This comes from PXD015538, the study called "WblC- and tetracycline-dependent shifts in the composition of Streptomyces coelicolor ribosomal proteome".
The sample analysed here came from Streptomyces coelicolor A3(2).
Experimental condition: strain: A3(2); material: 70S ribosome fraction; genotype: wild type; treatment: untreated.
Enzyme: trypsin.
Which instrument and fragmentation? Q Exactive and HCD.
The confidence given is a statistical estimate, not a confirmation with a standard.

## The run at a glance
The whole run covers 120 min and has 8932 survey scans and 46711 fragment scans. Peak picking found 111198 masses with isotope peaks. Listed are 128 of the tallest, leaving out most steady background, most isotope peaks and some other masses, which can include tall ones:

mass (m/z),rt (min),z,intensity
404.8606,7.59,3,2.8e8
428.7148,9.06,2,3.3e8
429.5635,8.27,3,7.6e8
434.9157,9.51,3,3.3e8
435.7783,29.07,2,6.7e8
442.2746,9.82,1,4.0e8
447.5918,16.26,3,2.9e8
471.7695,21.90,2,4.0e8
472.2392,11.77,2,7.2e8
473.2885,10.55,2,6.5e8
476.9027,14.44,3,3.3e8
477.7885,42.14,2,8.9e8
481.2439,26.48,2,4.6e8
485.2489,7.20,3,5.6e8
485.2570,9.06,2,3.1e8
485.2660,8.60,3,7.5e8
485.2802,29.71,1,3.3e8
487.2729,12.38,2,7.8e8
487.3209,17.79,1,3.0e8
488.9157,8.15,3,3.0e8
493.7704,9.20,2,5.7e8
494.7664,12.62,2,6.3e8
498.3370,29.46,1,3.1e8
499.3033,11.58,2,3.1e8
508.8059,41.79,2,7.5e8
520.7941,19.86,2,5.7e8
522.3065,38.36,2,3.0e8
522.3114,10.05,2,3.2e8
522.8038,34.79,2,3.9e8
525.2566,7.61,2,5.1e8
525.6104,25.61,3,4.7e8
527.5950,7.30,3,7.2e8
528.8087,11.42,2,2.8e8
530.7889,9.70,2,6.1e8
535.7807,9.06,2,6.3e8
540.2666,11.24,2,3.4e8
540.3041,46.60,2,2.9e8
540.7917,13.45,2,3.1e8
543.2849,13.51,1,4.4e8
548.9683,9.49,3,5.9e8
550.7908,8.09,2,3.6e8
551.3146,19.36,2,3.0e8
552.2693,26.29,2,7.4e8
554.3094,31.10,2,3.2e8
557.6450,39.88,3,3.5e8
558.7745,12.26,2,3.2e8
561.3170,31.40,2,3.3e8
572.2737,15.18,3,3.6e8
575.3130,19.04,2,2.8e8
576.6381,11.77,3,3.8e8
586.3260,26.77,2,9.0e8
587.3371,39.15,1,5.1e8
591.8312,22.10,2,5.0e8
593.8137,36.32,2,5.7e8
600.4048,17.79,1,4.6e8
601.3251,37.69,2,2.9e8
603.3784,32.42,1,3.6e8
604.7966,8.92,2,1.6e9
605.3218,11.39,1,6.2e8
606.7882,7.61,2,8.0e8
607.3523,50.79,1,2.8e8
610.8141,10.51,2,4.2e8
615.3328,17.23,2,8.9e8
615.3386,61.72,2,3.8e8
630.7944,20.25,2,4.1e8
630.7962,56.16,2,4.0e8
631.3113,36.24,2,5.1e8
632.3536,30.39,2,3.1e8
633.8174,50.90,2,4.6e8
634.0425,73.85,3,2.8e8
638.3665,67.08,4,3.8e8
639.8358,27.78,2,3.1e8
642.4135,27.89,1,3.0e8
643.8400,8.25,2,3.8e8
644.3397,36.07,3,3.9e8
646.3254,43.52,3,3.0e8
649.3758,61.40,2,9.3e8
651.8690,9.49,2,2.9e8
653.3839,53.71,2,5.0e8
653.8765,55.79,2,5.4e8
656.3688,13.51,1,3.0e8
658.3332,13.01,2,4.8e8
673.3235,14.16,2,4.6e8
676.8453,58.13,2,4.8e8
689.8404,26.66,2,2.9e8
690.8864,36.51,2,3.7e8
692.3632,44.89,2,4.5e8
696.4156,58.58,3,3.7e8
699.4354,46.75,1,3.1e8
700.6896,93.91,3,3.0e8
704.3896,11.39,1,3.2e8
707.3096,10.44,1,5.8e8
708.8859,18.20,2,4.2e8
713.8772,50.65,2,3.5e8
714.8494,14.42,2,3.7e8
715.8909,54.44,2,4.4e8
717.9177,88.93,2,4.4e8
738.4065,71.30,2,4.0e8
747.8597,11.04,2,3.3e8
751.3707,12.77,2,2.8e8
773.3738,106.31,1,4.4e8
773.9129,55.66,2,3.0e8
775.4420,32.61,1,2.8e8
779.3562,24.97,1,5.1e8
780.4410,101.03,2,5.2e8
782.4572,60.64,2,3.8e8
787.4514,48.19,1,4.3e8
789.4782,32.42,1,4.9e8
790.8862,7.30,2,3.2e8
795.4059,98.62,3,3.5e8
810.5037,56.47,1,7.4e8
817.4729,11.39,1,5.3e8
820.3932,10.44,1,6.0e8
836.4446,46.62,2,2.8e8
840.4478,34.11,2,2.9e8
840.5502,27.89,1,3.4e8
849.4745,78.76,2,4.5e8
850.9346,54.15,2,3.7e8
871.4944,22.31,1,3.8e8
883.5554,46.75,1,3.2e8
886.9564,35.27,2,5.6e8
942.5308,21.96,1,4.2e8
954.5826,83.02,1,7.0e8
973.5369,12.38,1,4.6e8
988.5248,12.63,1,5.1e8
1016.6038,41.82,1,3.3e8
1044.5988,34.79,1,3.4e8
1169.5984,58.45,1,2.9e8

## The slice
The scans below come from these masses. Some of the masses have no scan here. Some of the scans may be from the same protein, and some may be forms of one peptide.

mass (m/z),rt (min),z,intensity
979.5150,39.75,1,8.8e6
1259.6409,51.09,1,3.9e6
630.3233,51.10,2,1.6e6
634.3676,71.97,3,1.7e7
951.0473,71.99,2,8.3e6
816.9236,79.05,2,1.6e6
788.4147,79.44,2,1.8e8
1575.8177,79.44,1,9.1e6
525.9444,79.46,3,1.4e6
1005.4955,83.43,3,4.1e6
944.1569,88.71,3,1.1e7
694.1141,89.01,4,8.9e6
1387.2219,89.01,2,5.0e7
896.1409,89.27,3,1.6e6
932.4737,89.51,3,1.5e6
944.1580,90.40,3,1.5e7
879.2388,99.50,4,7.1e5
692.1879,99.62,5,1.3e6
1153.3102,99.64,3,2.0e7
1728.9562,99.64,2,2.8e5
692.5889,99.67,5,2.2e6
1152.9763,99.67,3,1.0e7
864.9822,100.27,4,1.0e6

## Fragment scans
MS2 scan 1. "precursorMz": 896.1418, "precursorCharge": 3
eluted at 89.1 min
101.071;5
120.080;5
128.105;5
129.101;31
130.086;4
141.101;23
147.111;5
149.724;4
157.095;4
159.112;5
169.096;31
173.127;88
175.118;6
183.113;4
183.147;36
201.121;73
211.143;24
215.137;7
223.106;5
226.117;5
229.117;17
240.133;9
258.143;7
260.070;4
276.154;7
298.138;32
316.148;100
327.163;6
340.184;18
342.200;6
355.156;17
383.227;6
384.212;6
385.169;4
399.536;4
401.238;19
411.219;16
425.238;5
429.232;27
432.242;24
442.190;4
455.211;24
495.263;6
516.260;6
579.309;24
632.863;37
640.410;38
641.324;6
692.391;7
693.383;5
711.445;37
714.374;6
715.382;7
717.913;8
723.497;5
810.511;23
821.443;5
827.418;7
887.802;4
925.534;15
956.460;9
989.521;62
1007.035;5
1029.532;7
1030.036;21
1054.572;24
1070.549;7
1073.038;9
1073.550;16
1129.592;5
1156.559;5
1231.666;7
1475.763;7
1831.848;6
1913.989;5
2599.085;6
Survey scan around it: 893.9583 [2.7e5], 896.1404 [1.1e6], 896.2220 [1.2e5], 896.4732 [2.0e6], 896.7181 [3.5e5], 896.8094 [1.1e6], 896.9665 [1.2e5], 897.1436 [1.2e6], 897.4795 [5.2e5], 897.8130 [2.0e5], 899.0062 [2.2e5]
Labelled peaks: 147.111 -> y1; 276.154 -> y2; 432.242 -> y4; 579.309 -> y5; 692.391 -> y6; 821.443 -> y7; 411.219 -> y7 2+; 989.521 -> y9; 495.263 -> y9 2+; 1231.666 -> y11; 1029.532 -> y20 2+; 1073.038 -> y21 2+; 1129.592 -> y22 2+; 201.121 -> b2; 316.148 -> b3; 429.232 -> b4; 129.101 -> y1-H2O; 130.086 -> y1-NH3; 258.143 -> y2-H2O; 183.113 -> b2-H2O; 298.138 -> b3-H2O; 173.127 -> a2; 401.238 -> a4; 141.101 -> internal-PA-CO; 157.095 -> internal-GV; 169.096 -> internal-PA; 183.147 -> internal-LP-CO; 211.143 -> internal-LP; 226.117 -> internal-PAG; 229.117 -> internal-DI; 340.184 -> internal-ELP; 342.200 -> internal-DIL; 355.156 -> internal-PAGE; 120.080 -> Imm-F
Sequence: TVDILSPAGEKTGSVELPAEIFGVEK
Confidence: 0.99

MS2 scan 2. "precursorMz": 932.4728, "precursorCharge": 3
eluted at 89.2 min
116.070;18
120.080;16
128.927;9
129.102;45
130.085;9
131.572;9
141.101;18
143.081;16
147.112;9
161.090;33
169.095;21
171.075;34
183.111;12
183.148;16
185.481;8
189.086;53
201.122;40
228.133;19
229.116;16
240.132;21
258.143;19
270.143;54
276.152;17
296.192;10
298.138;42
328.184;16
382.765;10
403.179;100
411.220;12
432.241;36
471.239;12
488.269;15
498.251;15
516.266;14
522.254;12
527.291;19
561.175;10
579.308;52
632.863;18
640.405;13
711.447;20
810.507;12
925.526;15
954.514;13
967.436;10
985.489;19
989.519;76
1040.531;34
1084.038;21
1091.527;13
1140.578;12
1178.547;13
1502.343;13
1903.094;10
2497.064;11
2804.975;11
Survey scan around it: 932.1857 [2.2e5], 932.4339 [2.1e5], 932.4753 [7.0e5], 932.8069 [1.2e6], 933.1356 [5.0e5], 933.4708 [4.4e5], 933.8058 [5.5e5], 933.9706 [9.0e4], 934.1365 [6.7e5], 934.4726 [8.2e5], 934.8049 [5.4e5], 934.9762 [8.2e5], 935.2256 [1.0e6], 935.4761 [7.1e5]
Labelled peaks: 147.112 -> y1; 276.152 -> y2; 432.241 -> y4; 579.308 -> y5; 411.220 -> y7 2+; 989.519 -> y9; 1040.531 -> y20 2+; 1084.038 -> y21 2+; 1140.578 -> y22 2+; 189.086 -> b2; 403.179 -> b4; 516.266 -> b5; 129.102 -> y1-H2O; 130.085 -> y1-NH3; 258.143 -> y2-H2O; 171.075 -> b2-H2O; 270.143 -> b3-H2O; 498.251 -> b5-H2O; 161.090 -> a2; 488.269 -> a5; 141.101 -> internal-PA-CO; 169.095 -> internal-PA; 183.111 -> internal-TV-H2O; 201.122 -> internal-TV; 229.116 -> internal-DI; 298.138 -> internal-PAE; 328.184 -> internal-VDI; 120.080 -> Imm-F
Sequence: STVDILSPAGEKTGSVELPAEIFGVEK with a sodium ion in place of a proton (+21.982 Da); the site is not settled
Confidence: 0.40
Lower-ranked matches: anything else (0.60)

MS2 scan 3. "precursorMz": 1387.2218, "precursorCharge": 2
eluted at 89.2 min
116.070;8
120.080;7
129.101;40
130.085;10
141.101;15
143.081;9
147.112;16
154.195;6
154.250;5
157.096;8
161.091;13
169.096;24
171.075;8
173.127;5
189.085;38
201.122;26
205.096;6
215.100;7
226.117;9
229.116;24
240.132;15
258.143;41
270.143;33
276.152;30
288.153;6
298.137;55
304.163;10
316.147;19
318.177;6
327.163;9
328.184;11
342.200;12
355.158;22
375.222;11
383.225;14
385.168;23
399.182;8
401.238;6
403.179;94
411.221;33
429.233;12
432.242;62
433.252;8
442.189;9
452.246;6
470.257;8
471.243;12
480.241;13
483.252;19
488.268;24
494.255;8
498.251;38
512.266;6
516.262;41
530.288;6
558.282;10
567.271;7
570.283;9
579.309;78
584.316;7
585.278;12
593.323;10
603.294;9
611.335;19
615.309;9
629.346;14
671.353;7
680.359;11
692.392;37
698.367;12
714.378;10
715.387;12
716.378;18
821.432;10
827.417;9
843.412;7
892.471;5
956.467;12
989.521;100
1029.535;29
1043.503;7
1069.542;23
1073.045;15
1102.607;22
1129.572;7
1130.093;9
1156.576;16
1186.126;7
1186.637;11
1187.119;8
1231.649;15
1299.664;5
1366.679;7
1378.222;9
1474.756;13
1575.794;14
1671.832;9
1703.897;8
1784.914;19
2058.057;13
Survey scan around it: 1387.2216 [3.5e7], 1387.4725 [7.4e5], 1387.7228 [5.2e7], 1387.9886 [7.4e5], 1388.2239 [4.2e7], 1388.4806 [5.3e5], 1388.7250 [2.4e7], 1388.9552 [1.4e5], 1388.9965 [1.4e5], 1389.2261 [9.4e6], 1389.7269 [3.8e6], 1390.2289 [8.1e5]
Against scan 1, the neutral mass is about 87.03 Da heavier. The peaks in common include that scan's y4, y5, y6, y7, y9, y11, y20 2+ and y21 2+. Shifted by that mass: scan 1's b2 to 288.153 (b3 here), b3 to 403.179 (b4 here), b4 to 516.262 (b5 here).
Labelled peaks: 147.112 -> y1; 276.152 -> y2; 375.222 -> y3; 432.242 -> y4; 579.309 -> y5; 692.392 -> y6; 821.432 -> y7; 892.471 -> y8; 989.521 -> y9; 1102.607 -> y10; 1231.649 -> y11; 1474.756 -> y14; 1703.897 -> y16; 2058.057 -> y20; 1029.535 -> y20 2+; 1073.045 -> y21 2+; 1186.126 -> y23 2+; 189.085 -> b2; 288.153 -> b3; 403.179 -> b4; 516.262 -> b5; 629.346 -> b6; 716.378 -> b7; 1299.664 -> b13; 1671.832 -> b17; 1784.914 -> b18; 129.101 -> y1-H2O; 130.085 -> y1-NH3; 258.143 -> y2-H2O; 171.075 -> b2-H2O; 270.143 -> b3-H2O; 385.168 -> b4-H2O; 498.251 -> b5-H2O; 611.335 -> b6-H2O; 698.367 -> b7-H2O; 827.417 -> b17-H2O 2+; 161.091 -> a2; 488.268 -> a5; 1378.222 -> precursor-H2O 2+; 141.101 -> internal-PA-CO; 157.096 -> internal-GV; 169.096 -> internal-PA; 173.127 -> internal-TV-CO; 201.122 -> internal-TV; 205.096 -> internal-FG; 215.100 -> internal-VD; 226.117 -> internal-PAG; 229.116 -> internal-DI; 298.137 -> internal-PAE; 304.163 -> internal-FGV; 316.147 -> internal-TVD; 318.177 -> internal-IFG; 328.184 -> internal-VDI; 342.200 -> internal-DIL; 355.158 -> internal-PAGE; 411.221 -> internal-ELPA; 429.233 -> internal-TVDI; 483.252 -> internal-PAGEK; 615.309 -> internal-PAEIFG; 120.080 -> Imm-F; 1186.637 -> y23 2+ iso1
Sequence: STVDILSPAGEKTGSVELPAEIFGVEK
Confidence: 0.99

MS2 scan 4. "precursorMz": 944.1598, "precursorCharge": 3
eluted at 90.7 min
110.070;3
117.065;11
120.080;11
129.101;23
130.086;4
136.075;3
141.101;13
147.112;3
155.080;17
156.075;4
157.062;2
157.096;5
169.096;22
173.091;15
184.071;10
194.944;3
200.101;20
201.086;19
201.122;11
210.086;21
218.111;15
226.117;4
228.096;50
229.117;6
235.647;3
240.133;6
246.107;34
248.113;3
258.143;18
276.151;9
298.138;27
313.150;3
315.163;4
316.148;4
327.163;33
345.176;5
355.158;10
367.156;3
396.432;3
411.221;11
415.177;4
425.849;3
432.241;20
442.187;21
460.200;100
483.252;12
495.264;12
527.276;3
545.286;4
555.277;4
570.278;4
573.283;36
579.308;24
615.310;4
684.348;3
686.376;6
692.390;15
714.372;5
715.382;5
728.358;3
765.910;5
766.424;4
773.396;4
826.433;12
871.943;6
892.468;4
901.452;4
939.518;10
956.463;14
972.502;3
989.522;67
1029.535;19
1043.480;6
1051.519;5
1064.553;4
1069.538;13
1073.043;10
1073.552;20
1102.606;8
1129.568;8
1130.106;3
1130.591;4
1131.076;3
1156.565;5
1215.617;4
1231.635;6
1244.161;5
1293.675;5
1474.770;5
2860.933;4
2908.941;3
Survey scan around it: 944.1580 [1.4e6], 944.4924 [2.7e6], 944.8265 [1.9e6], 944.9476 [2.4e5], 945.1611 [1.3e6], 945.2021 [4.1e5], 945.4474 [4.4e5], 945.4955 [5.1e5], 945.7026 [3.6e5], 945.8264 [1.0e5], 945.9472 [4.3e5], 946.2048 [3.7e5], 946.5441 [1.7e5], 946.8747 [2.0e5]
Compared with scan 3, this peptide measures about 57.03 Da heavier. The peaks in common include that scan's y6, y8, y9, y10, y11, y14, y20 2+ and y21 2+. Shifted by that mass: scan 3's b2 to 246.107, b3 to 345.176, b4 to 460.200, b5 to 573.283, b7 to 773.396.
Labelled peaks: 147.112 -> y1; 276.151 -> y2; 432.241 -> y4; 579.308 -> y5; 692.390 -> y6; 411.221 -> y7 2+; 892.468 -> y8; 989.522 -> y9; 495.264 -> y9 2+; 1102.606 -> y10; 1231.635 -> y11; 1474.770 -> y14; 1029.535 -> y20 2+; 1073.043 -> y21 2+; 246.107 -> b2; 345.176 -> b3; 460.200 -> b4; 573.283 -> b5; 773.396 -> b7; 129.101 -> y1-H2O; 130.086 -> y1-NH3; 258.143 -> y2-H2O; 972.502 -> y9-NH3; 228.096 -> b2-H2O; 327.163 -> b3-H2O; 442.187 -> b4-H2O; 555.277 -> b5-H2O; 117.065 -> a1; 218.111 -> a2; 545.286 -> a5; 141.101 -> internal-PA-CO; 157.096 -> internal-GV; 169.096 -> internal-PA; 173.091 -> internal-AE-CO; 201.086 -> internal-AE; 201.122 -> internal-TV; 226.117 -> internal-PAG; 229.117 -> internal-DI; 298.138 -> internal-PAE; 313.150 -> internal-SPAG; 315.163 -> internal-GEK; 316.148 -> internal-TVD; 355.158 -> internal-PAGE; 483.252 -> internal-PAGEK; 615.310 -> internal-PAEIFG; 120.080 -> Imm-F; 1073.552 -> y21 2+ iso1
Sequence: (cam)-STVDILSPAGEKTGSVELPAEIFGVEK
Confidence: 0.75
Lower-ranked matches: anything else (0.25)

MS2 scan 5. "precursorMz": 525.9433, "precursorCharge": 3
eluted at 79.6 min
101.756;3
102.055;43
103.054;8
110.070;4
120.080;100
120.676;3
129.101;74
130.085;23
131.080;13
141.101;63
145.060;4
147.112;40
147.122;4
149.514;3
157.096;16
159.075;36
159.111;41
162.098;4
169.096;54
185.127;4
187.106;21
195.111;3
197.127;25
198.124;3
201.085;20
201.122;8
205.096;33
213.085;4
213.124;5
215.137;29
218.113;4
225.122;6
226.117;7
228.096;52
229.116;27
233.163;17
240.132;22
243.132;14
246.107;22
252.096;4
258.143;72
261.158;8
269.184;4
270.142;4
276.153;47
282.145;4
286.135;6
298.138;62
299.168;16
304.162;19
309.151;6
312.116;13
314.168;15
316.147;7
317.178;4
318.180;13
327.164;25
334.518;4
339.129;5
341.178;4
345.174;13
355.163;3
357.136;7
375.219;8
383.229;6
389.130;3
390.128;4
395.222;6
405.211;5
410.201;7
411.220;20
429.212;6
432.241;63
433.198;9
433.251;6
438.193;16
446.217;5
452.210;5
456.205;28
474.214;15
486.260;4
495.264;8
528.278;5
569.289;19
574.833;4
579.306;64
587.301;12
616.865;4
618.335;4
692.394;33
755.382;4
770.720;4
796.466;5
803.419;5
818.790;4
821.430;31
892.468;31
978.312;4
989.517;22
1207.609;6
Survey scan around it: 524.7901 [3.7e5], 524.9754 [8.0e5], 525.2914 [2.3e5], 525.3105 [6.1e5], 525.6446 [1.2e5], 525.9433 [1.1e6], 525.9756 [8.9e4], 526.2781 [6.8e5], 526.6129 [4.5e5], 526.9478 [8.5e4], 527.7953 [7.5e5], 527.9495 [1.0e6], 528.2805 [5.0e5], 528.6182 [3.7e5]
Relative to scan 1, the neutral mass is about 1110.60 Da lighter. Recurring here: that scan's y2, y4, y5, y6, y7, y7 2+, y9 and y9 2+.
Labelled peaks: 147.112 -> y1; 276.153 -> y2; 375.219 -> y3; 432.241 -> y4; 579.306 -> y5; 692.394 -> y6; 821.430 -> y7; 411.220 -> y7 2+; 892.468 -> y8; 989.517 -> y9; 495.264 -> y9 2+; 159.075 -> b2; 246.107 -> b3; 345.174 -> b4; 474.214 -> b5; 587.301 -> b6; 755.382 -> b8; 129.101 -> y1-H2O; 130.085 -> y1-NH3; 258.143 -> y2-H2O; 803.419 -> y7-H2O; 486.260 -> y9-H2O 2+; 228.096 -> b3-H2O; 327.164 -> b4-H2O; 456.205 -> b5-H2O; 569.289 -> b6-H2O; 131.080 -> a2; 218.113 -> a3; 317.178 -> a4; 446.217 -> a5; 141.101 -> internal-PA-CO; 145.060 -> internal-GS; 157.096 -> internal-GV; 159.111 -> internal-SV-CO; 169.096 -> internal-PA; 187.106 -> internal-SV; 201.085 -> internal-AE; 201.122 -> internal-VE-CO; 205.096 -> internal-FG; 215.137 -> internal-EL-CO; 225.122 -> internal-EL-H2O; 229.116 -> internal-VE; 233.163 -> internal-IF-CO; 243.132 -> internal-EL; 261.158 -> internal-IF; 286.135 -> internal-GVE; 298.138 -> internal-PAE; 304.162 -> internal-FGV; 314.168 -> internal-AEI; 316.147 -> internal-SVE; 318.180 -> internal-IFG; 102.055 -> Imm-E; 120.080 -> Imm-F
Sequence: TGSVELPAEIFGVEK
Confidence: 0.99

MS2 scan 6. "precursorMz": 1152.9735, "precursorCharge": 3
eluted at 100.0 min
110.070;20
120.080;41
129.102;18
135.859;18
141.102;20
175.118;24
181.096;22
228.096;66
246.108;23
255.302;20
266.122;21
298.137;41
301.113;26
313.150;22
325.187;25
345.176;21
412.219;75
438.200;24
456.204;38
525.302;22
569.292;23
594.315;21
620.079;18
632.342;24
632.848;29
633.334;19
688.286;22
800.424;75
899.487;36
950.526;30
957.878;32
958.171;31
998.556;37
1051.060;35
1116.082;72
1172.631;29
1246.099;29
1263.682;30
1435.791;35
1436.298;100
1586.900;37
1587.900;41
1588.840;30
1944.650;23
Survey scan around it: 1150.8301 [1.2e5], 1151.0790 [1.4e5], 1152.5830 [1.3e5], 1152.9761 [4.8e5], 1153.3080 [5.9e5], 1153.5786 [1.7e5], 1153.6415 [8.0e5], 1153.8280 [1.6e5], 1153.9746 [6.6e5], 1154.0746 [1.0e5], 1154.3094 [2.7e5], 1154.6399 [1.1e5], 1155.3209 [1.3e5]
Compared with scan 5, the neutral mass is about 1881.09 Da heavier. The peaks in common include that scan's b3 and b4. Moved by the same mass, divided by the ion's charge: that scan's y9 2+ to 1435.791 (y27 2+ here).
Labelled peaks: 175.118 -> y1; 800.424 -> y8; 899.487 -> y9; 998.556 -> y10; 1263.682 -> y12; 632.342 -> y12 2+; 1586.900 -> y15; 1435.791 -> y27 2+; 246.108 -> b3; 345.176 -> b4; 228.096 -> b3-H2O; 456.204 -> b5-H2O; 569.292 -> b6-H2O; 298.137 -> internal-PAE; 110.070 -> Imm-H; 120.080 -> Imm-F; 632.848 -> y12 2+ iso1; 1436.298 -> y27 2+ iso1; 1587.900 -> y15 iso1
Sequence: TGSVELPAEIFGVEKISIPLIHQVVVAQNAAAR
Confidence: 0.90

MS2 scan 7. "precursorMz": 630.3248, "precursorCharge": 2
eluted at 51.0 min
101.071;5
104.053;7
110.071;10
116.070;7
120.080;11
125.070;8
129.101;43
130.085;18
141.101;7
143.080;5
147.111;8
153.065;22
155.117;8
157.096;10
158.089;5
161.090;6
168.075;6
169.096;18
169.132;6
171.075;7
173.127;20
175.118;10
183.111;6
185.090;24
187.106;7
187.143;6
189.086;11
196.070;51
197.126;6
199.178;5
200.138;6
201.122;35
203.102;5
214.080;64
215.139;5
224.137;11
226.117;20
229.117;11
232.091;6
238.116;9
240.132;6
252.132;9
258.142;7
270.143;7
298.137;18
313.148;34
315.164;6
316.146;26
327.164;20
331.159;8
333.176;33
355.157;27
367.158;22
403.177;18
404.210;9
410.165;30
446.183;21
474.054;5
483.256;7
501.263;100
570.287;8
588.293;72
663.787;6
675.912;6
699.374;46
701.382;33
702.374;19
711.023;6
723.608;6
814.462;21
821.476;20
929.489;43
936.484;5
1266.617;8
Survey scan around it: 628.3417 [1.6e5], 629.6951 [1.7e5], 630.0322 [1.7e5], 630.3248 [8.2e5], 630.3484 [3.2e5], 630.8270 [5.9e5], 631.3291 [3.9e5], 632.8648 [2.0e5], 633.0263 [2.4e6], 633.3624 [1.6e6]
Labelled peaks: 147.111 -> y1; 333.176 -> y3; 404.210 -> y4; 501.263 -> y5; 588.293 -> y6; 701.382 -> y7; 814.462 -> y8; 929.489 -> y9; 232.091 -> b2; 331.159 -> b3; 446.183 -> b4; 129.101 -> y1-H2O; 130.085 -> y1-NH3; 258.142 -> y2-H2O; 315.164 -> y3-H2O; 316.146 -> y3-NH3; 483.256 -> y5-H2O; 570.287 -> y6-H2O; 214.080 -> b2-H2O; 313.148 -> b3-H2O; 141.101 -> internal-PA-CO; 157.096 -> internal-SP-CO; 169.096 -> internal-PA; 173.127 -> internal-TV-CO; 183.111 -> internal-TV-H2O; 185.090 -> internal-SP; 201.122 -> internal-TV; 226.117 -> internal-PAG; 229.117 -> internal-DI; 355.157 -> internal-PAGE
Sequence: (carb)-STVDILSPAGEK
Confidence: 0.90

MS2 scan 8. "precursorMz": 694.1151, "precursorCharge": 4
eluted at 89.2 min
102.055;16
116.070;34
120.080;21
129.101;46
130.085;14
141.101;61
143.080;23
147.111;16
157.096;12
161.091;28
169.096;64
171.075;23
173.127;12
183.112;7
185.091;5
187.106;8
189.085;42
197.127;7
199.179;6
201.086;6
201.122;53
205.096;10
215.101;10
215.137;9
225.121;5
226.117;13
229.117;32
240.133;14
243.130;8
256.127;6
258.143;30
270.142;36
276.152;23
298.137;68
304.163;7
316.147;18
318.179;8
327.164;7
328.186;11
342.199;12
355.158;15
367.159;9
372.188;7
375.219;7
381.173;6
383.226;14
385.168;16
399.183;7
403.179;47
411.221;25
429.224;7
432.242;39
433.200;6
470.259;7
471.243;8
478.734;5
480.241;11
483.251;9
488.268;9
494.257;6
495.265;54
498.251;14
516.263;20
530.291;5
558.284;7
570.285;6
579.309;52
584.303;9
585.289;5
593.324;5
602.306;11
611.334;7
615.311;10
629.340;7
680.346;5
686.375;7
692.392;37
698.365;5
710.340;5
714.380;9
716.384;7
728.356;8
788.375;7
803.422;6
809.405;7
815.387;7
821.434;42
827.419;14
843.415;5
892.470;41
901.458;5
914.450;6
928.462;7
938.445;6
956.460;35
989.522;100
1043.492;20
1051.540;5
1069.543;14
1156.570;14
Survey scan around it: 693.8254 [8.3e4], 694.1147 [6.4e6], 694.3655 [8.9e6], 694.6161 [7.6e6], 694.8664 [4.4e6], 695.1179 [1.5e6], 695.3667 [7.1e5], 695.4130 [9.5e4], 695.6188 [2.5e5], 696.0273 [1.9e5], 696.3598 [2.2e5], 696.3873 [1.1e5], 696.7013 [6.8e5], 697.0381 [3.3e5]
The same neutral mass as scan 3, in a different charge state and at about the same time. The peaks in common include scan 3's y2, y3, y4, y5, y6, y7, y8 and y9.
Labelled peaks: 147.111 -> y1; 276.152 -> y2; 375.219 -> y3; 432.242 -> y4; 579.309 -> y5; 692.392 -> y6; 821.434 -> y7; 411.221 -> y7 2+; 892.470 -> y8; 989.522 -> y9; 495.265 -> y9 2+; 189.085 -> b2; 403.179 -> b4; 516.263 -> b5; 629.340 -> b6; 129.101 -> y1-H2O; 130.085 -> y1-NH3; 258.143 -> y2-H2O; 803.422 -> y7-H2O; 171.075 -> b2-H2O; 270.142 -> b3-H2O; 385.168 -> b4-H2O; 498.251 -> b5-H2O; 611.334 -> b6-H2O; 698.365 -> b7-H2O; 827.419 -> b17-H2O 2+; 161.091 -> a2; 488.268 -> a5; 141.101 -> internal-PA-CO; 157.096 -> internal-GV; 169.096 -> internal-PA; 173.127 -> internal-TV-CO; 183.112 -> internal-TV-H2O; 185.091 -> internal-SP; 187.106 -> internal-SV; 201.086 -> internal-AE; 201.122 -> internal-TV; 205.096 -> internal-FG; 215.101 -> internal-VD; 215.137 -> internal-EL-CO; 225.121 -> internal-EL-H2O; 226.117 -> internal-PAG; 229.117 -> internal-DI; 243.130 -> internal-EL; 256.127 -> internal-SPA; 298.137 -> internal-PAE; 304.163 -> internal-FGV; 316.147 -> internal-TVD; 318.179 -> internal-IFG; 328.186 -> internal-VDI; 342.199 -> internal-DIL; 355.158 -> internal-PAGE; 483.251 -> internal-PAGEK; 558.284 -> internal-PAEIF; 584.303 -> internal-PAGEKT; 615.311 -> internal-PAEIFG; 102.055 -> Imm-E; 120.080 -> Imm-F
Sequence: STVDILSPAGEKTGSVELPAEIFGVEK
Confidence: 0.99

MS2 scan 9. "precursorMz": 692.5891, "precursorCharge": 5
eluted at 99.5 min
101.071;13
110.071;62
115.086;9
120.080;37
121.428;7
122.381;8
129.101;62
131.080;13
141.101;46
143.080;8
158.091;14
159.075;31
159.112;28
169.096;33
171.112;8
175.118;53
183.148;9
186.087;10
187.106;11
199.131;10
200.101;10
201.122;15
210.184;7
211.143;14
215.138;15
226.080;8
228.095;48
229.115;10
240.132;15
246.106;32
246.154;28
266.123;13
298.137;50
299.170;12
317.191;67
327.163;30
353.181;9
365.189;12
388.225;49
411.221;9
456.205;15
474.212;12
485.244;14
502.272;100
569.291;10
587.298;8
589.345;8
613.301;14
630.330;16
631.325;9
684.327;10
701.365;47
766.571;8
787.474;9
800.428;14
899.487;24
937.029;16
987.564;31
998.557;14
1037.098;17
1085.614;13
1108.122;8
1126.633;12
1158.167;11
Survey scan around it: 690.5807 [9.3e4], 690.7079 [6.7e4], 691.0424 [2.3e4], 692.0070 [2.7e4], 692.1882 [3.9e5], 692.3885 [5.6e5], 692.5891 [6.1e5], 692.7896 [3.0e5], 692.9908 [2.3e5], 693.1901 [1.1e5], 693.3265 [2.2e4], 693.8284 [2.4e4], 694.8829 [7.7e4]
Labelled peaks: 175.118 -> y1; 246.154 -> y2; 317.191 -> y3; 388.225 -> y4; 502.272 -> y5; 630.330 -> y6; 701.365 -> y7; 800.428 -> y8; 899.487 -> y9; 998.557 -> y10; 1126.633 -> y11; 159.075 -> b2; 246.106 -> b3; 474.212 -> b5; 587.298 -> b6; 158.091 -> y1-NH3; 485.244 -> y5-NH3; 613.301 -> y6-NH3; 684.327 -> y7-NH3; 228.095 -> b3-H2O; 327.163 -> b4-H2O; 456.205 -> b5-H2O; 569.291 -> b6-H2O; 131.080 -> a2; 115.086 -> internal-AA-CO; 141.101 -> internal-PA-CO; 143.080 -> internal-AA; 159.112 -> internal-SV-CO; 169.096 -> internal-PA; 171.112 -> internal-VA; 183.148 -> internal-LP-CO; 186.087 -> internal-NA; 187.106 -> internal-SV; 200.101 -> internal-AQ; 201.122 -> internal-IS; 211.143 -> internal-LP; 229.115 -> internal-VE; 266.123 -> internal-HQ; 298.137 -> internal-PAE; 299.170 -> internal-VAQ; 365.189 -> internal-HQV; 411.221 -> internal-ELPA; 589.345 -> internal-PLIHQ; 101.071 -> Imm-Q; 110.071 -> Imm-H; 120.080 -> Imm-F
Sequence: TGSVELPAEIFGVEKISIPLIHQVVVAQNAAAR at M+2
Confidence: 0.90

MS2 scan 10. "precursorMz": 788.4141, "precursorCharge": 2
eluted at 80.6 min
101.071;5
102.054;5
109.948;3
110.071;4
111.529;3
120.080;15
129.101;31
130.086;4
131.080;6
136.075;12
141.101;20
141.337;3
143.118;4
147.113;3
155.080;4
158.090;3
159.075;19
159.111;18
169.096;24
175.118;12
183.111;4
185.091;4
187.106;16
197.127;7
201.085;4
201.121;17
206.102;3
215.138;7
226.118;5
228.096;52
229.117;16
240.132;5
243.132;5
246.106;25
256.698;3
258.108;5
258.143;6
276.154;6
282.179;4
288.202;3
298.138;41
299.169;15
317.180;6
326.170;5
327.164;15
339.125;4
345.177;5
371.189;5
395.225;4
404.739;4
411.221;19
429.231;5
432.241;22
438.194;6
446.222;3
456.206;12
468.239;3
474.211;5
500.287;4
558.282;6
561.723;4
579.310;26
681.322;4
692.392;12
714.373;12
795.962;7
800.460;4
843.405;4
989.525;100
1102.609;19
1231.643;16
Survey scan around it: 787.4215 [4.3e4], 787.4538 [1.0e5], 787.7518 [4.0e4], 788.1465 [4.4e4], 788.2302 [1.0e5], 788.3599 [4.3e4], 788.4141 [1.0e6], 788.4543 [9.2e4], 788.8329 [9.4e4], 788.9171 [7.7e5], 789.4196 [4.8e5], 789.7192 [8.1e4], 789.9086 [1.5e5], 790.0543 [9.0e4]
Same neutral mass as scan 5, in a different charge state. Recurring here: that scan's b5, y1, y2, y4, y5, y6, y7 2+ and y9.
Labelled peaks: 147.113 -> y1; 276.154 -> y2; 432.241 -> y4; 579.310 -> y5; 692.392 -> y6; 411.221 -> y7 2+; 989.525 -> y9; 1102.609 -> y10; 1231.643 -> y11; 159.075 -> b2; 246.106 -> b3; 345.177 -> b4; 474.211 -> b5; 129.101 -> y1-H2O; 130.086 -> y1-NH3; 258.143 -> y2-H2O; 228.096 -> b3-H2O; 327.164 -> b4-H2O; 456.206 -> b5-H2O; 131.080 -> a2; 317.180 -> a4; 446.222 -> a5; 141.101 -> internal-PA-CO; 159.111 -> internal-SV-CO; 169.096 -> internal-PA; 187.106 -> internal-SV; 201.085 -> internal-AE; 201.121 -> internal-VE-CO; 215.138 -> internal-EL-CO; 229.117 -> internal-VE; 243.132 -> internal-EL; 282.179 -> internal-LPA; 298.138 -> internal-PAE; 429.231 -> internal-SVEL; 102.054 -> Imm-E; 120.080 -> Imm-F
Sequence: TGSVELPAEIFGVEK
Confidence: 0.99

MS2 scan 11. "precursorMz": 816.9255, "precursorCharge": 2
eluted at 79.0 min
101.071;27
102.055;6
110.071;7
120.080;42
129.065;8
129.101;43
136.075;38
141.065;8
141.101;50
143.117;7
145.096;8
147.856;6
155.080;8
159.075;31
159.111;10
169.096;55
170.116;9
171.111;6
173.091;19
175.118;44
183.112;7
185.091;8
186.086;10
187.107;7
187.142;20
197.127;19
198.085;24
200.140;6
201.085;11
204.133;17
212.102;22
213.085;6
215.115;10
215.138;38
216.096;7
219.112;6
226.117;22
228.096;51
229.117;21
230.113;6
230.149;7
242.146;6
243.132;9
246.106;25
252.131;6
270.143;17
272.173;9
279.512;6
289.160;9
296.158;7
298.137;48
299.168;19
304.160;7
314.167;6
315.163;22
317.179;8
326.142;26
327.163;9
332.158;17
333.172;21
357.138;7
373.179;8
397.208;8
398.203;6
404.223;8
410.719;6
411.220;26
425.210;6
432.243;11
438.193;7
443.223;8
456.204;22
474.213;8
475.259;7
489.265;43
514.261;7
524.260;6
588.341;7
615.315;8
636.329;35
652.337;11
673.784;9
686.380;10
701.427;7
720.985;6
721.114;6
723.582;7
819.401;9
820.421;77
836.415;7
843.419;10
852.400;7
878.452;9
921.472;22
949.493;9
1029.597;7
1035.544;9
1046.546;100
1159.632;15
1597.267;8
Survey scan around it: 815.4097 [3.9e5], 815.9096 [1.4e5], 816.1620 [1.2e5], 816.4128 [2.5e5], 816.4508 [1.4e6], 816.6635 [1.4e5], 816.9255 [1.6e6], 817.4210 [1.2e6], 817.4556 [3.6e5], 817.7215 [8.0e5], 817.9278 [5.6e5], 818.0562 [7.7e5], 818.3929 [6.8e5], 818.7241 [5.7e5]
Against scan 10, this peptide measures about 57.02 Da heavier. Recurring here: that scan's b2, b3 and b5. Shifted by that mass: that scan's y1 to 204.133, y2 to 333.172, y4 to 489.265, y5 to 636.329, y9 to 1046.546.
Labelled peaks: 204.133 -> y1; 333.172 -> y2; 432.243 -> y3; 489.265 -> y4; 636.329 -> y5; 878.452 -> y7; 949.493 -> y8; 1046.546 -> y9; 1159.632 -> y10; 159.075 -> b2; 246.106 -> b3; 474.213 -> b5; 187.107 -> y1-NH3; 315.163 -> y2-H2O; 141.065 -> b2-H2O; 228.096 -> b3-H2O; 327.163 -> b4-H2O; 456.204 -> b5-H2O; 296.158 -> internal-AEI-H2O; 298.137 -> internal-PAE; 314.167 -> internal-AEI; 411.220 -> internal-ELPA; 102.055 -> Imm-E; 120.080 -> Imm-F
Sequence: TGSVELPAEIFGVEK(cam)
Confidence: 0.70
Lower-ranked matches: TGSVELPAEIFGVE(cam)K (0.05); anything else (0.25)

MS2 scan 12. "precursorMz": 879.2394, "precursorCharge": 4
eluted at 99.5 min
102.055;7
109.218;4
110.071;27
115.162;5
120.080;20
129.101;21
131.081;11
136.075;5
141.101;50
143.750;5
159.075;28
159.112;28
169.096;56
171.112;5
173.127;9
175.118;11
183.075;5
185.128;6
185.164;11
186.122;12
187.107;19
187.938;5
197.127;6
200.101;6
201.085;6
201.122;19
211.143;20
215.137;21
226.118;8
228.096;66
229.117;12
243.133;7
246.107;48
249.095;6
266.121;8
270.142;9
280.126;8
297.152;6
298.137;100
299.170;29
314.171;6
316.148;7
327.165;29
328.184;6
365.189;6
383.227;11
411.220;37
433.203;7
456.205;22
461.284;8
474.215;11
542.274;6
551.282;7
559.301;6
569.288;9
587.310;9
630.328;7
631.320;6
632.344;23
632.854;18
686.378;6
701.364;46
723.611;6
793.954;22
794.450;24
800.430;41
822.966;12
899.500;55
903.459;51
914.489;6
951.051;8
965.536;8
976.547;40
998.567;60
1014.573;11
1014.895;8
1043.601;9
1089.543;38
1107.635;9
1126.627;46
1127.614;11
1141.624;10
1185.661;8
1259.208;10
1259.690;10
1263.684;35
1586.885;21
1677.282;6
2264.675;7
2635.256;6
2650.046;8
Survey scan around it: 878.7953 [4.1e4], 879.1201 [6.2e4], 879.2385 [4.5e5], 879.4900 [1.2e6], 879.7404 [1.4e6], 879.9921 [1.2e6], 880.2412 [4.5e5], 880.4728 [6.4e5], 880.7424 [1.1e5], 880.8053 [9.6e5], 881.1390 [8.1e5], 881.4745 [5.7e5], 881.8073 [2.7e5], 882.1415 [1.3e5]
Relative to scan 6, this peptide measures about 57.03 Da heavier. Recurring here: that scan's b3, y1, y8, y9, y10, y12 and y12 2+.
Labelled peaks: 175.118 -> y1; 630.328 -> y6; 701.364 -> y7; 800.430 -> y8; 899.500 -> y9; 998.567 -> y10; 1126.627 -> y11; 1263.684 -> y12; 632.344 -> y12 2+; 793.954 -> y15 2+; 1107.635 -> y20 2+; 1259.208 -> y23 2+; 976.547 -> y27 3+; 159.075 -> b2; 246.107 -> b3; 474.215 -> b5; 228.096 -> b3-H2O; 327.165 -> b4-H2O; 456.205 -> b5-H2O; 569.288 -> b6-H2O; 131.081 -> a2; 141.101 -> internal-PA-CO; 159.112 -> internal-SV-CO; 169.096 -> internal-PA; 171.112 -> internal-VA; 173.127 -> internal-IS-CO; 183.075 -> internal-AE-H2O; 187.107 -> internal-SV; 200.101 -> internal-AQ; 201.085 -> internal-AE; 201.122 -> internal-IS; 211.143 -> internal-LP; 215.137 -> internal-EL-CO; 229.117 -> internal-VE; 243.133 -> internal-EL; 266.121 -> internal-HQ; 280.126 -> internal-PAE-H2O; 298.137 -> internal-PAE; 299.170 -> internal-VAQ; 314.171 -> internal-AEI; 316.148 -> internal-SVE; 365.189 -> internal-HQV; 411.220 -> internal-ELPA; 433.203 -> internal-FGVE; 461.284 -> internal-PLIH; 102.055 -> Imm-E; 110.071 -> Imm-H; 120.080 -> Imm-F; 794.450 -> y15 2+ iso1
Sequence: TGSVELPAEIFGVEK(cam)ISIPLIHQVVVAQNAAAR
Confidence: 0.60
Lower-ranked matches: TGSVELPAEIFGVE(cam)KISIPLIHQVVVAQNAAAR (0.10); anything else (0.30)

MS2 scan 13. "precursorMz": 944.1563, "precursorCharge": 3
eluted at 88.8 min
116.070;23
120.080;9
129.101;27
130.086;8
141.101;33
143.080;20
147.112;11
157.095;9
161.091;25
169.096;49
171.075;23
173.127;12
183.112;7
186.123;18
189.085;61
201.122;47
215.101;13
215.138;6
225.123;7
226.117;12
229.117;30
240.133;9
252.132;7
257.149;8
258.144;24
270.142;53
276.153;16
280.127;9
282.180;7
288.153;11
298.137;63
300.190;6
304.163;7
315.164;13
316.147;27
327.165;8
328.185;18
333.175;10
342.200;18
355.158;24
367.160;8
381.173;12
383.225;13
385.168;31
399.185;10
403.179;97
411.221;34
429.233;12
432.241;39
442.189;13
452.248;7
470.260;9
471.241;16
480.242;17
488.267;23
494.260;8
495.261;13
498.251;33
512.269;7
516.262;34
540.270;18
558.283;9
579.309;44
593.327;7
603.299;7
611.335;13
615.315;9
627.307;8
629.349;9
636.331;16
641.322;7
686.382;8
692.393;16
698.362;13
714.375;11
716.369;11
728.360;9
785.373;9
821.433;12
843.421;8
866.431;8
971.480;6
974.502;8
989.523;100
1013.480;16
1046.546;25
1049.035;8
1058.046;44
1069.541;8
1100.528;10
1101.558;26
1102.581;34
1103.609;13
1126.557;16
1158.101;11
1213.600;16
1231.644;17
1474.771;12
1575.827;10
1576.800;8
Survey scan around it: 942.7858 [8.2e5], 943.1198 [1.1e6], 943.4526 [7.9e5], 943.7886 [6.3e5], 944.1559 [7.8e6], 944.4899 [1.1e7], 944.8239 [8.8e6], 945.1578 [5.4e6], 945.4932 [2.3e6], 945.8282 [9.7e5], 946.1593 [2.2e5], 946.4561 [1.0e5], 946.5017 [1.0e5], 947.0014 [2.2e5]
Relative to scan 8, the neutral mass is about 57.02 Da heavier. The peaks in common include scan 8's y2, y4, y5, y6, y7, y7 2+, y9 and y9 2+.
Labelled peaks: 147.112 -> y1; 276.153 -> y2; 432.241 -> y4; 579.309 -> y5; 692.393 -> y6; 821.433 -> y7; 411.221 -> y7 2+; 989.523 -> y9; 495.261 -> y9 2+; 1231.644 -> y11; 1474.771 -> y14; 1058.046 -> y20 2+; 1101.558 -> y21 2+; 1158.101 -> y22 2+; 189.085 -> b2; 288.153 -> b3; 403.179 -> b4; 516.262 -> b5; 629.349 -> b6; 129.101 -> y1-H2O; 130.086 -> y1-NH3; 258.144 -> y2-H2O; 1049.035 -> y20-H2O 2+; 171.075 -> b2-H2O; 270.142 -> b3-H2O; 385.168 -> b4-H2O; 498.251 -> b5-H2O; 611.335 -> b6-H2O; 698.362 -> b7-H2O; 161.091 -> a2; 488.267 -> a5; 141.101 -> internal-PA-CO; 157.095 -> internal-GV; 169.096 -> internal-PA; 173.127 -> internal-TV-CO; 183.112 -> internal-TV-H2O; 201.122 -> internal-TV; 215.101 -> internal-VD; 226.117 -> internal-PAG; 229.117 -> internal-DI; 280.127 -> internal-PAE-H2O; 282.180 -> internal-LPA; 298.137 -> internal-PAE; 304.163 -> internal-FGV; 315.164 -> internal-EK(cam); 316.147 -> internal-TVD; 328.185 -> internal-VDI; 342.200 -> internal-DIL; 355.158 -> internal-PAGE; 429.233 -> internal-TVDI; 540.270 -> internal-PAGEK(cam); 641.322 -> internal-PAGEK(cam)T; 120.080 -> Imm-F
Sequence: STVDILSPAGEK(cam)TGSVELPAEIFGVEK
Confidence: 0.60
Lower-ranked matches: STVDILSPAGE(cam)KTGSVELPAEIFGVEK (0.10); anything else (0.30)

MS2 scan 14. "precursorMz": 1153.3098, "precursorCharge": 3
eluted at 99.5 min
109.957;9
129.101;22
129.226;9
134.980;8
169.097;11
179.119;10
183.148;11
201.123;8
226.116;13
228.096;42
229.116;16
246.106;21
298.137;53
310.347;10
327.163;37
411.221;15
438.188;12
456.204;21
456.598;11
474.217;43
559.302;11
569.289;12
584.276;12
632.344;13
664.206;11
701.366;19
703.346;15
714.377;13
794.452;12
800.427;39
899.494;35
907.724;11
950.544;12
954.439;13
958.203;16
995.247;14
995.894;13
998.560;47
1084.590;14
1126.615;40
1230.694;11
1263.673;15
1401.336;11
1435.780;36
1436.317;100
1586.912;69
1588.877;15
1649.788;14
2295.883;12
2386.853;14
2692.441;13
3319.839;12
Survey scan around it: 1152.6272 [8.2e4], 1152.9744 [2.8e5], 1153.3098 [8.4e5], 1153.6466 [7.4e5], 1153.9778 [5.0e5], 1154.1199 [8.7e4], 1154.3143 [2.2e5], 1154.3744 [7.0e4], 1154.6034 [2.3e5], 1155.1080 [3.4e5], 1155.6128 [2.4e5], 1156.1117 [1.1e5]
Labelled peaks: 701.366 -> y7; 800.427 -> y8; 899.494 -> y9; 998.560 -> y10; 1126.615 -> y11; 1263.673 -> y12; 632.344 -> y12 2+; 1586.912 -> y15; 950.544 -> y18 2+; 1230.694 -> y23 2+; 1435.780 -> y27 2+; 246.106 -> b3; 474.217 -> b5; 228.096 -> b3-H2O; 327.163 -> b4-H2O; 456.204 -> b5-H2O; 569.289 -> b6-H2O; 169.097 -> internal-PA; 201.123 -> internal-IS; 229.116 -> internal-VE; 298.137 -> internal-PAE; 411.221 -> internal-ELPA
Sequence: TGSVELPAEIFGVEKISIPLIHQVVVAQNAAAR at M+1
Confidence: 0.90

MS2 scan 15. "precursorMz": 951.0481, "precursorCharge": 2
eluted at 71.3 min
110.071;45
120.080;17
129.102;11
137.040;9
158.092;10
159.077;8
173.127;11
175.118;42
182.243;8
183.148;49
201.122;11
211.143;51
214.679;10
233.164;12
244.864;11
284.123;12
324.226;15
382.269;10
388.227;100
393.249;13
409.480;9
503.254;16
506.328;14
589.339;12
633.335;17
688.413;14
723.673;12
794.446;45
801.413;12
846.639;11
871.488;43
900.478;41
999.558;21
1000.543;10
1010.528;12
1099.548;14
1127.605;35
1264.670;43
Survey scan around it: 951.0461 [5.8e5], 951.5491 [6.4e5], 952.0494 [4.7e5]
Labelled peaks: 175.118 -> y1; 388.227 -> y4; 503.254 -> y5; 801.413 -> y8; 900.478 -> y9; 999.558 -> y10; 1127.605 -> y11; 1264.670 -> y12; 794.446 -> y15 2+; 201.122 -> b2; 158.092 -> y1-NH3; 393.249 -> b4-H2O; 506.328 -> b5-H2O; 173.127 -> a2; 183.148 -> internal-IP-CO; 211.143 -> internal-IP; 324.226 -> internal-IPL; 589.339 -> internal-PLIHQ; 688.413 -> internal-PLIHQV; 110.071 -> Imm-H
Sequence: ISIPLIHQVVVAQN(deam)AAAR
Confidence: 0.98

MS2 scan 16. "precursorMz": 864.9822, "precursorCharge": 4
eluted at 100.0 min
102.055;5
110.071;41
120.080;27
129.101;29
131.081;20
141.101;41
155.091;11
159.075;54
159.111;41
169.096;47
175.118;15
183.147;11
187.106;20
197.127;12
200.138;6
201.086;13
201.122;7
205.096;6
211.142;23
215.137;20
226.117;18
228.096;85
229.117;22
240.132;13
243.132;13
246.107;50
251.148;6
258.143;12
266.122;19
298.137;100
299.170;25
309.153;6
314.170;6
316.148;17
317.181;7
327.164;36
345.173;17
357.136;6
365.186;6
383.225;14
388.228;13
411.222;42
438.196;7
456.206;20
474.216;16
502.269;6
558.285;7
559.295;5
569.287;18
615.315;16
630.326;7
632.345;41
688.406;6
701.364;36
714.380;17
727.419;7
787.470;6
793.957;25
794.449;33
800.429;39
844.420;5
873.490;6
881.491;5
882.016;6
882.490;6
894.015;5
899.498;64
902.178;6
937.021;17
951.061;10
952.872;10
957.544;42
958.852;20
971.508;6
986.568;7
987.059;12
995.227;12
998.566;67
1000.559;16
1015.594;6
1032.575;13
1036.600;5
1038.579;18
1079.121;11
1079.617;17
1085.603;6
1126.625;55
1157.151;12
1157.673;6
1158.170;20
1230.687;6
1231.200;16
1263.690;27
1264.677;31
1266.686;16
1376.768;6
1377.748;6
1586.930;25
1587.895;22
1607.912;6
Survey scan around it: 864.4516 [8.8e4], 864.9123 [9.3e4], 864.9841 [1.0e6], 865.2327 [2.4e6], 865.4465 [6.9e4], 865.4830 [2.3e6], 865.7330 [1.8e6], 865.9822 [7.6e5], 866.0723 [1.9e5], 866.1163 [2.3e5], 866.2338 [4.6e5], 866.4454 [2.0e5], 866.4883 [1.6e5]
Same neutral mass as scan 6, in a different charge state and at about the same time. Recurring here: scan 6's b3, b4, y1, y8, y9, y10, y12 and y12 2+.
Labelled peaks: 175.118 -> y1; 388.228 -> y4; 502.269 -> y5; 630.326 -> y6; 701.364 -> y7; 800.429 -> y8; 899.498 -> y9; 998.566 -> y10; 1126.625 -> y11; 1263.690 -> y12; 632.345 -> y12 2+; 1376.768 -> y13; 793.957 -> y15 2+; 894.015 -> y17 2+; 1079.121 -> y20 2+; 1157.151 -> y22 2+; 1230.687 -> y23 2+; 957.544 -> y27 3+; 995.227 -> y28 3+; 159.075 -> b2; 246.107 -> b3; 345.173 -> b4; 474.216 -> b5; 228.096 -> b3-H2O; 327.164 -> b4-H2O; 456.206 -> b5-H2O; 569.287 -> b6-H2O; 1032.575 -> b20-NH3 2+; 131.081 -> a2; 317.181 -> a4; 141.101 -> internal-PA-CO; 159.111 -> internal-SV-CO; 169.096 -> internal-PA; 183.147 -> internal-LP-CO; 187.106 -> internal-SV; 201.086 -> internal-AE; 201.122 -> internal-IS; 205.096 -> internal-FG; 211.142 -> internal-LP; 215.137 -> internal-EL-CO; 229.117 -> internal-VE; 240.132 -> internal-EK-H2O; 243.132 -> internal-EL; 251.148 -> internal-IH; 258.143 -> internal-EK; 266.122 -> internal-HQ; 298.137 -> internal-PAE; 299.170 -> internal-VAQ; 314.170 -> internal-AEI; 316.148 -> internal-SVE; 411.222 -> internal-ELPA; 558.285 -> internal-PAEIF; 688.406 -> internal-PLIHQV; 102.055 -> Imm-E; 110.071 -> Imm-H; 120.080 -> Imm-F; 1079.617 -> y20 2+ iso1
Sequence: TGSVELPAEIFGVEKISIPLIHQVVVAQNAAAR
Confidence: 0.99

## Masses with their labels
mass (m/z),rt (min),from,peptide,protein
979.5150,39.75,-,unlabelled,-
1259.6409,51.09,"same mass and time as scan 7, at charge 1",(carb)-STVDILSPAGEK,rplD
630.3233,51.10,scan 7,(carb)-STVDILSPAGEK,rplD
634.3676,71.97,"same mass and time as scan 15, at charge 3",ISIPLIHQVVVAQN(deam)AAAR,rplD
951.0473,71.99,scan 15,ISIPLIHQVVVAQN(deam)AAAR,rplD
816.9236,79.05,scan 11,TGSVELPAEIFGVEK(cam) (uncertain),"rplD, if the peptide is right"
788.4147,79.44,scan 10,TGSVELPAEIFGVEK,rplD
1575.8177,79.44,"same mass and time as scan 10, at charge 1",TGSVELPAEIFGVEK,rplD
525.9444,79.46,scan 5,TGSVELPAEIFGVEK,rplD
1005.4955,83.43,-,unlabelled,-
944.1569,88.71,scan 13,STVDILSPAGEK(cam)TGSVELPAEIFGVEK (uncertain),"rplD, if the peptide is right"
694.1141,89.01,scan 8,STVDILSPAGEKTGSVELPAEIFGVEK,rplD
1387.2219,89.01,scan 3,STVDILSPAGEKTGSVELPAEIFGVEK,rplD
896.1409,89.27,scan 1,TVDILSPAGEKTGSVELPAEIFGVEK,rplD
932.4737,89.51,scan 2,STVDILSPAGEKTGSVELPAEIFGVEK with a sodium ion in place of a proton (+21.982 Da); the site is not settled (only a guess),"rplD, if the peptide is right"
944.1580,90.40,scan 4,(cam)-STVDILSPAGEKTGSVELPAEIFGVEK (uncertain),"rplD, if the peptide is right"
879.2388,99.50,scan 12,TGSVELPAEIFGVEK(cam)ISIPLIHQVVVAQNAAAR (uncertain),"rplD, if the peptide is right"
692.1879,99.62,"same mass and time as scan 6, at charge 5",TGSVELPAEIFGVEKISIPLIHQVVVAQNAAAR,rplD
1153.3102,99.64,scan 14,TGSVELPAEIFGVEKISIPLIHQVVVAQNAAAR at M+1,rplD
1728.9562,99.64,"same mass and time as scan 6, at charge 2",TGSVELPAEIFGVEKISIPLIHQVVVAQNAAAR,rplD
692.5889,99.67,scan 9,TGSVELPAEIFGVEKISIPLIHQVVVAQNAAAR at M+2,rplD
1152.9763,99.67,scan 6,TGSVELPAEIFGVEKISIPLIHQVVVAQNAAAR,rplD
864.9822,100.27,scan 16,TGSVELPAEIFGVEKISIPLIHQVVVAQNAAAR,rplD

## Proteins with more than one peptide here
- Scans 1, 3, 5, 6, 7, 8, 9, 10, 14, 15 and 16: 6 peptides of Large ribosomal subunit protein uL4 (rplD, Q9L0D9). These scans cover residues 2-46 of its 219 residues. Scans 2, 4, 11, 12 and 13 may belong here too.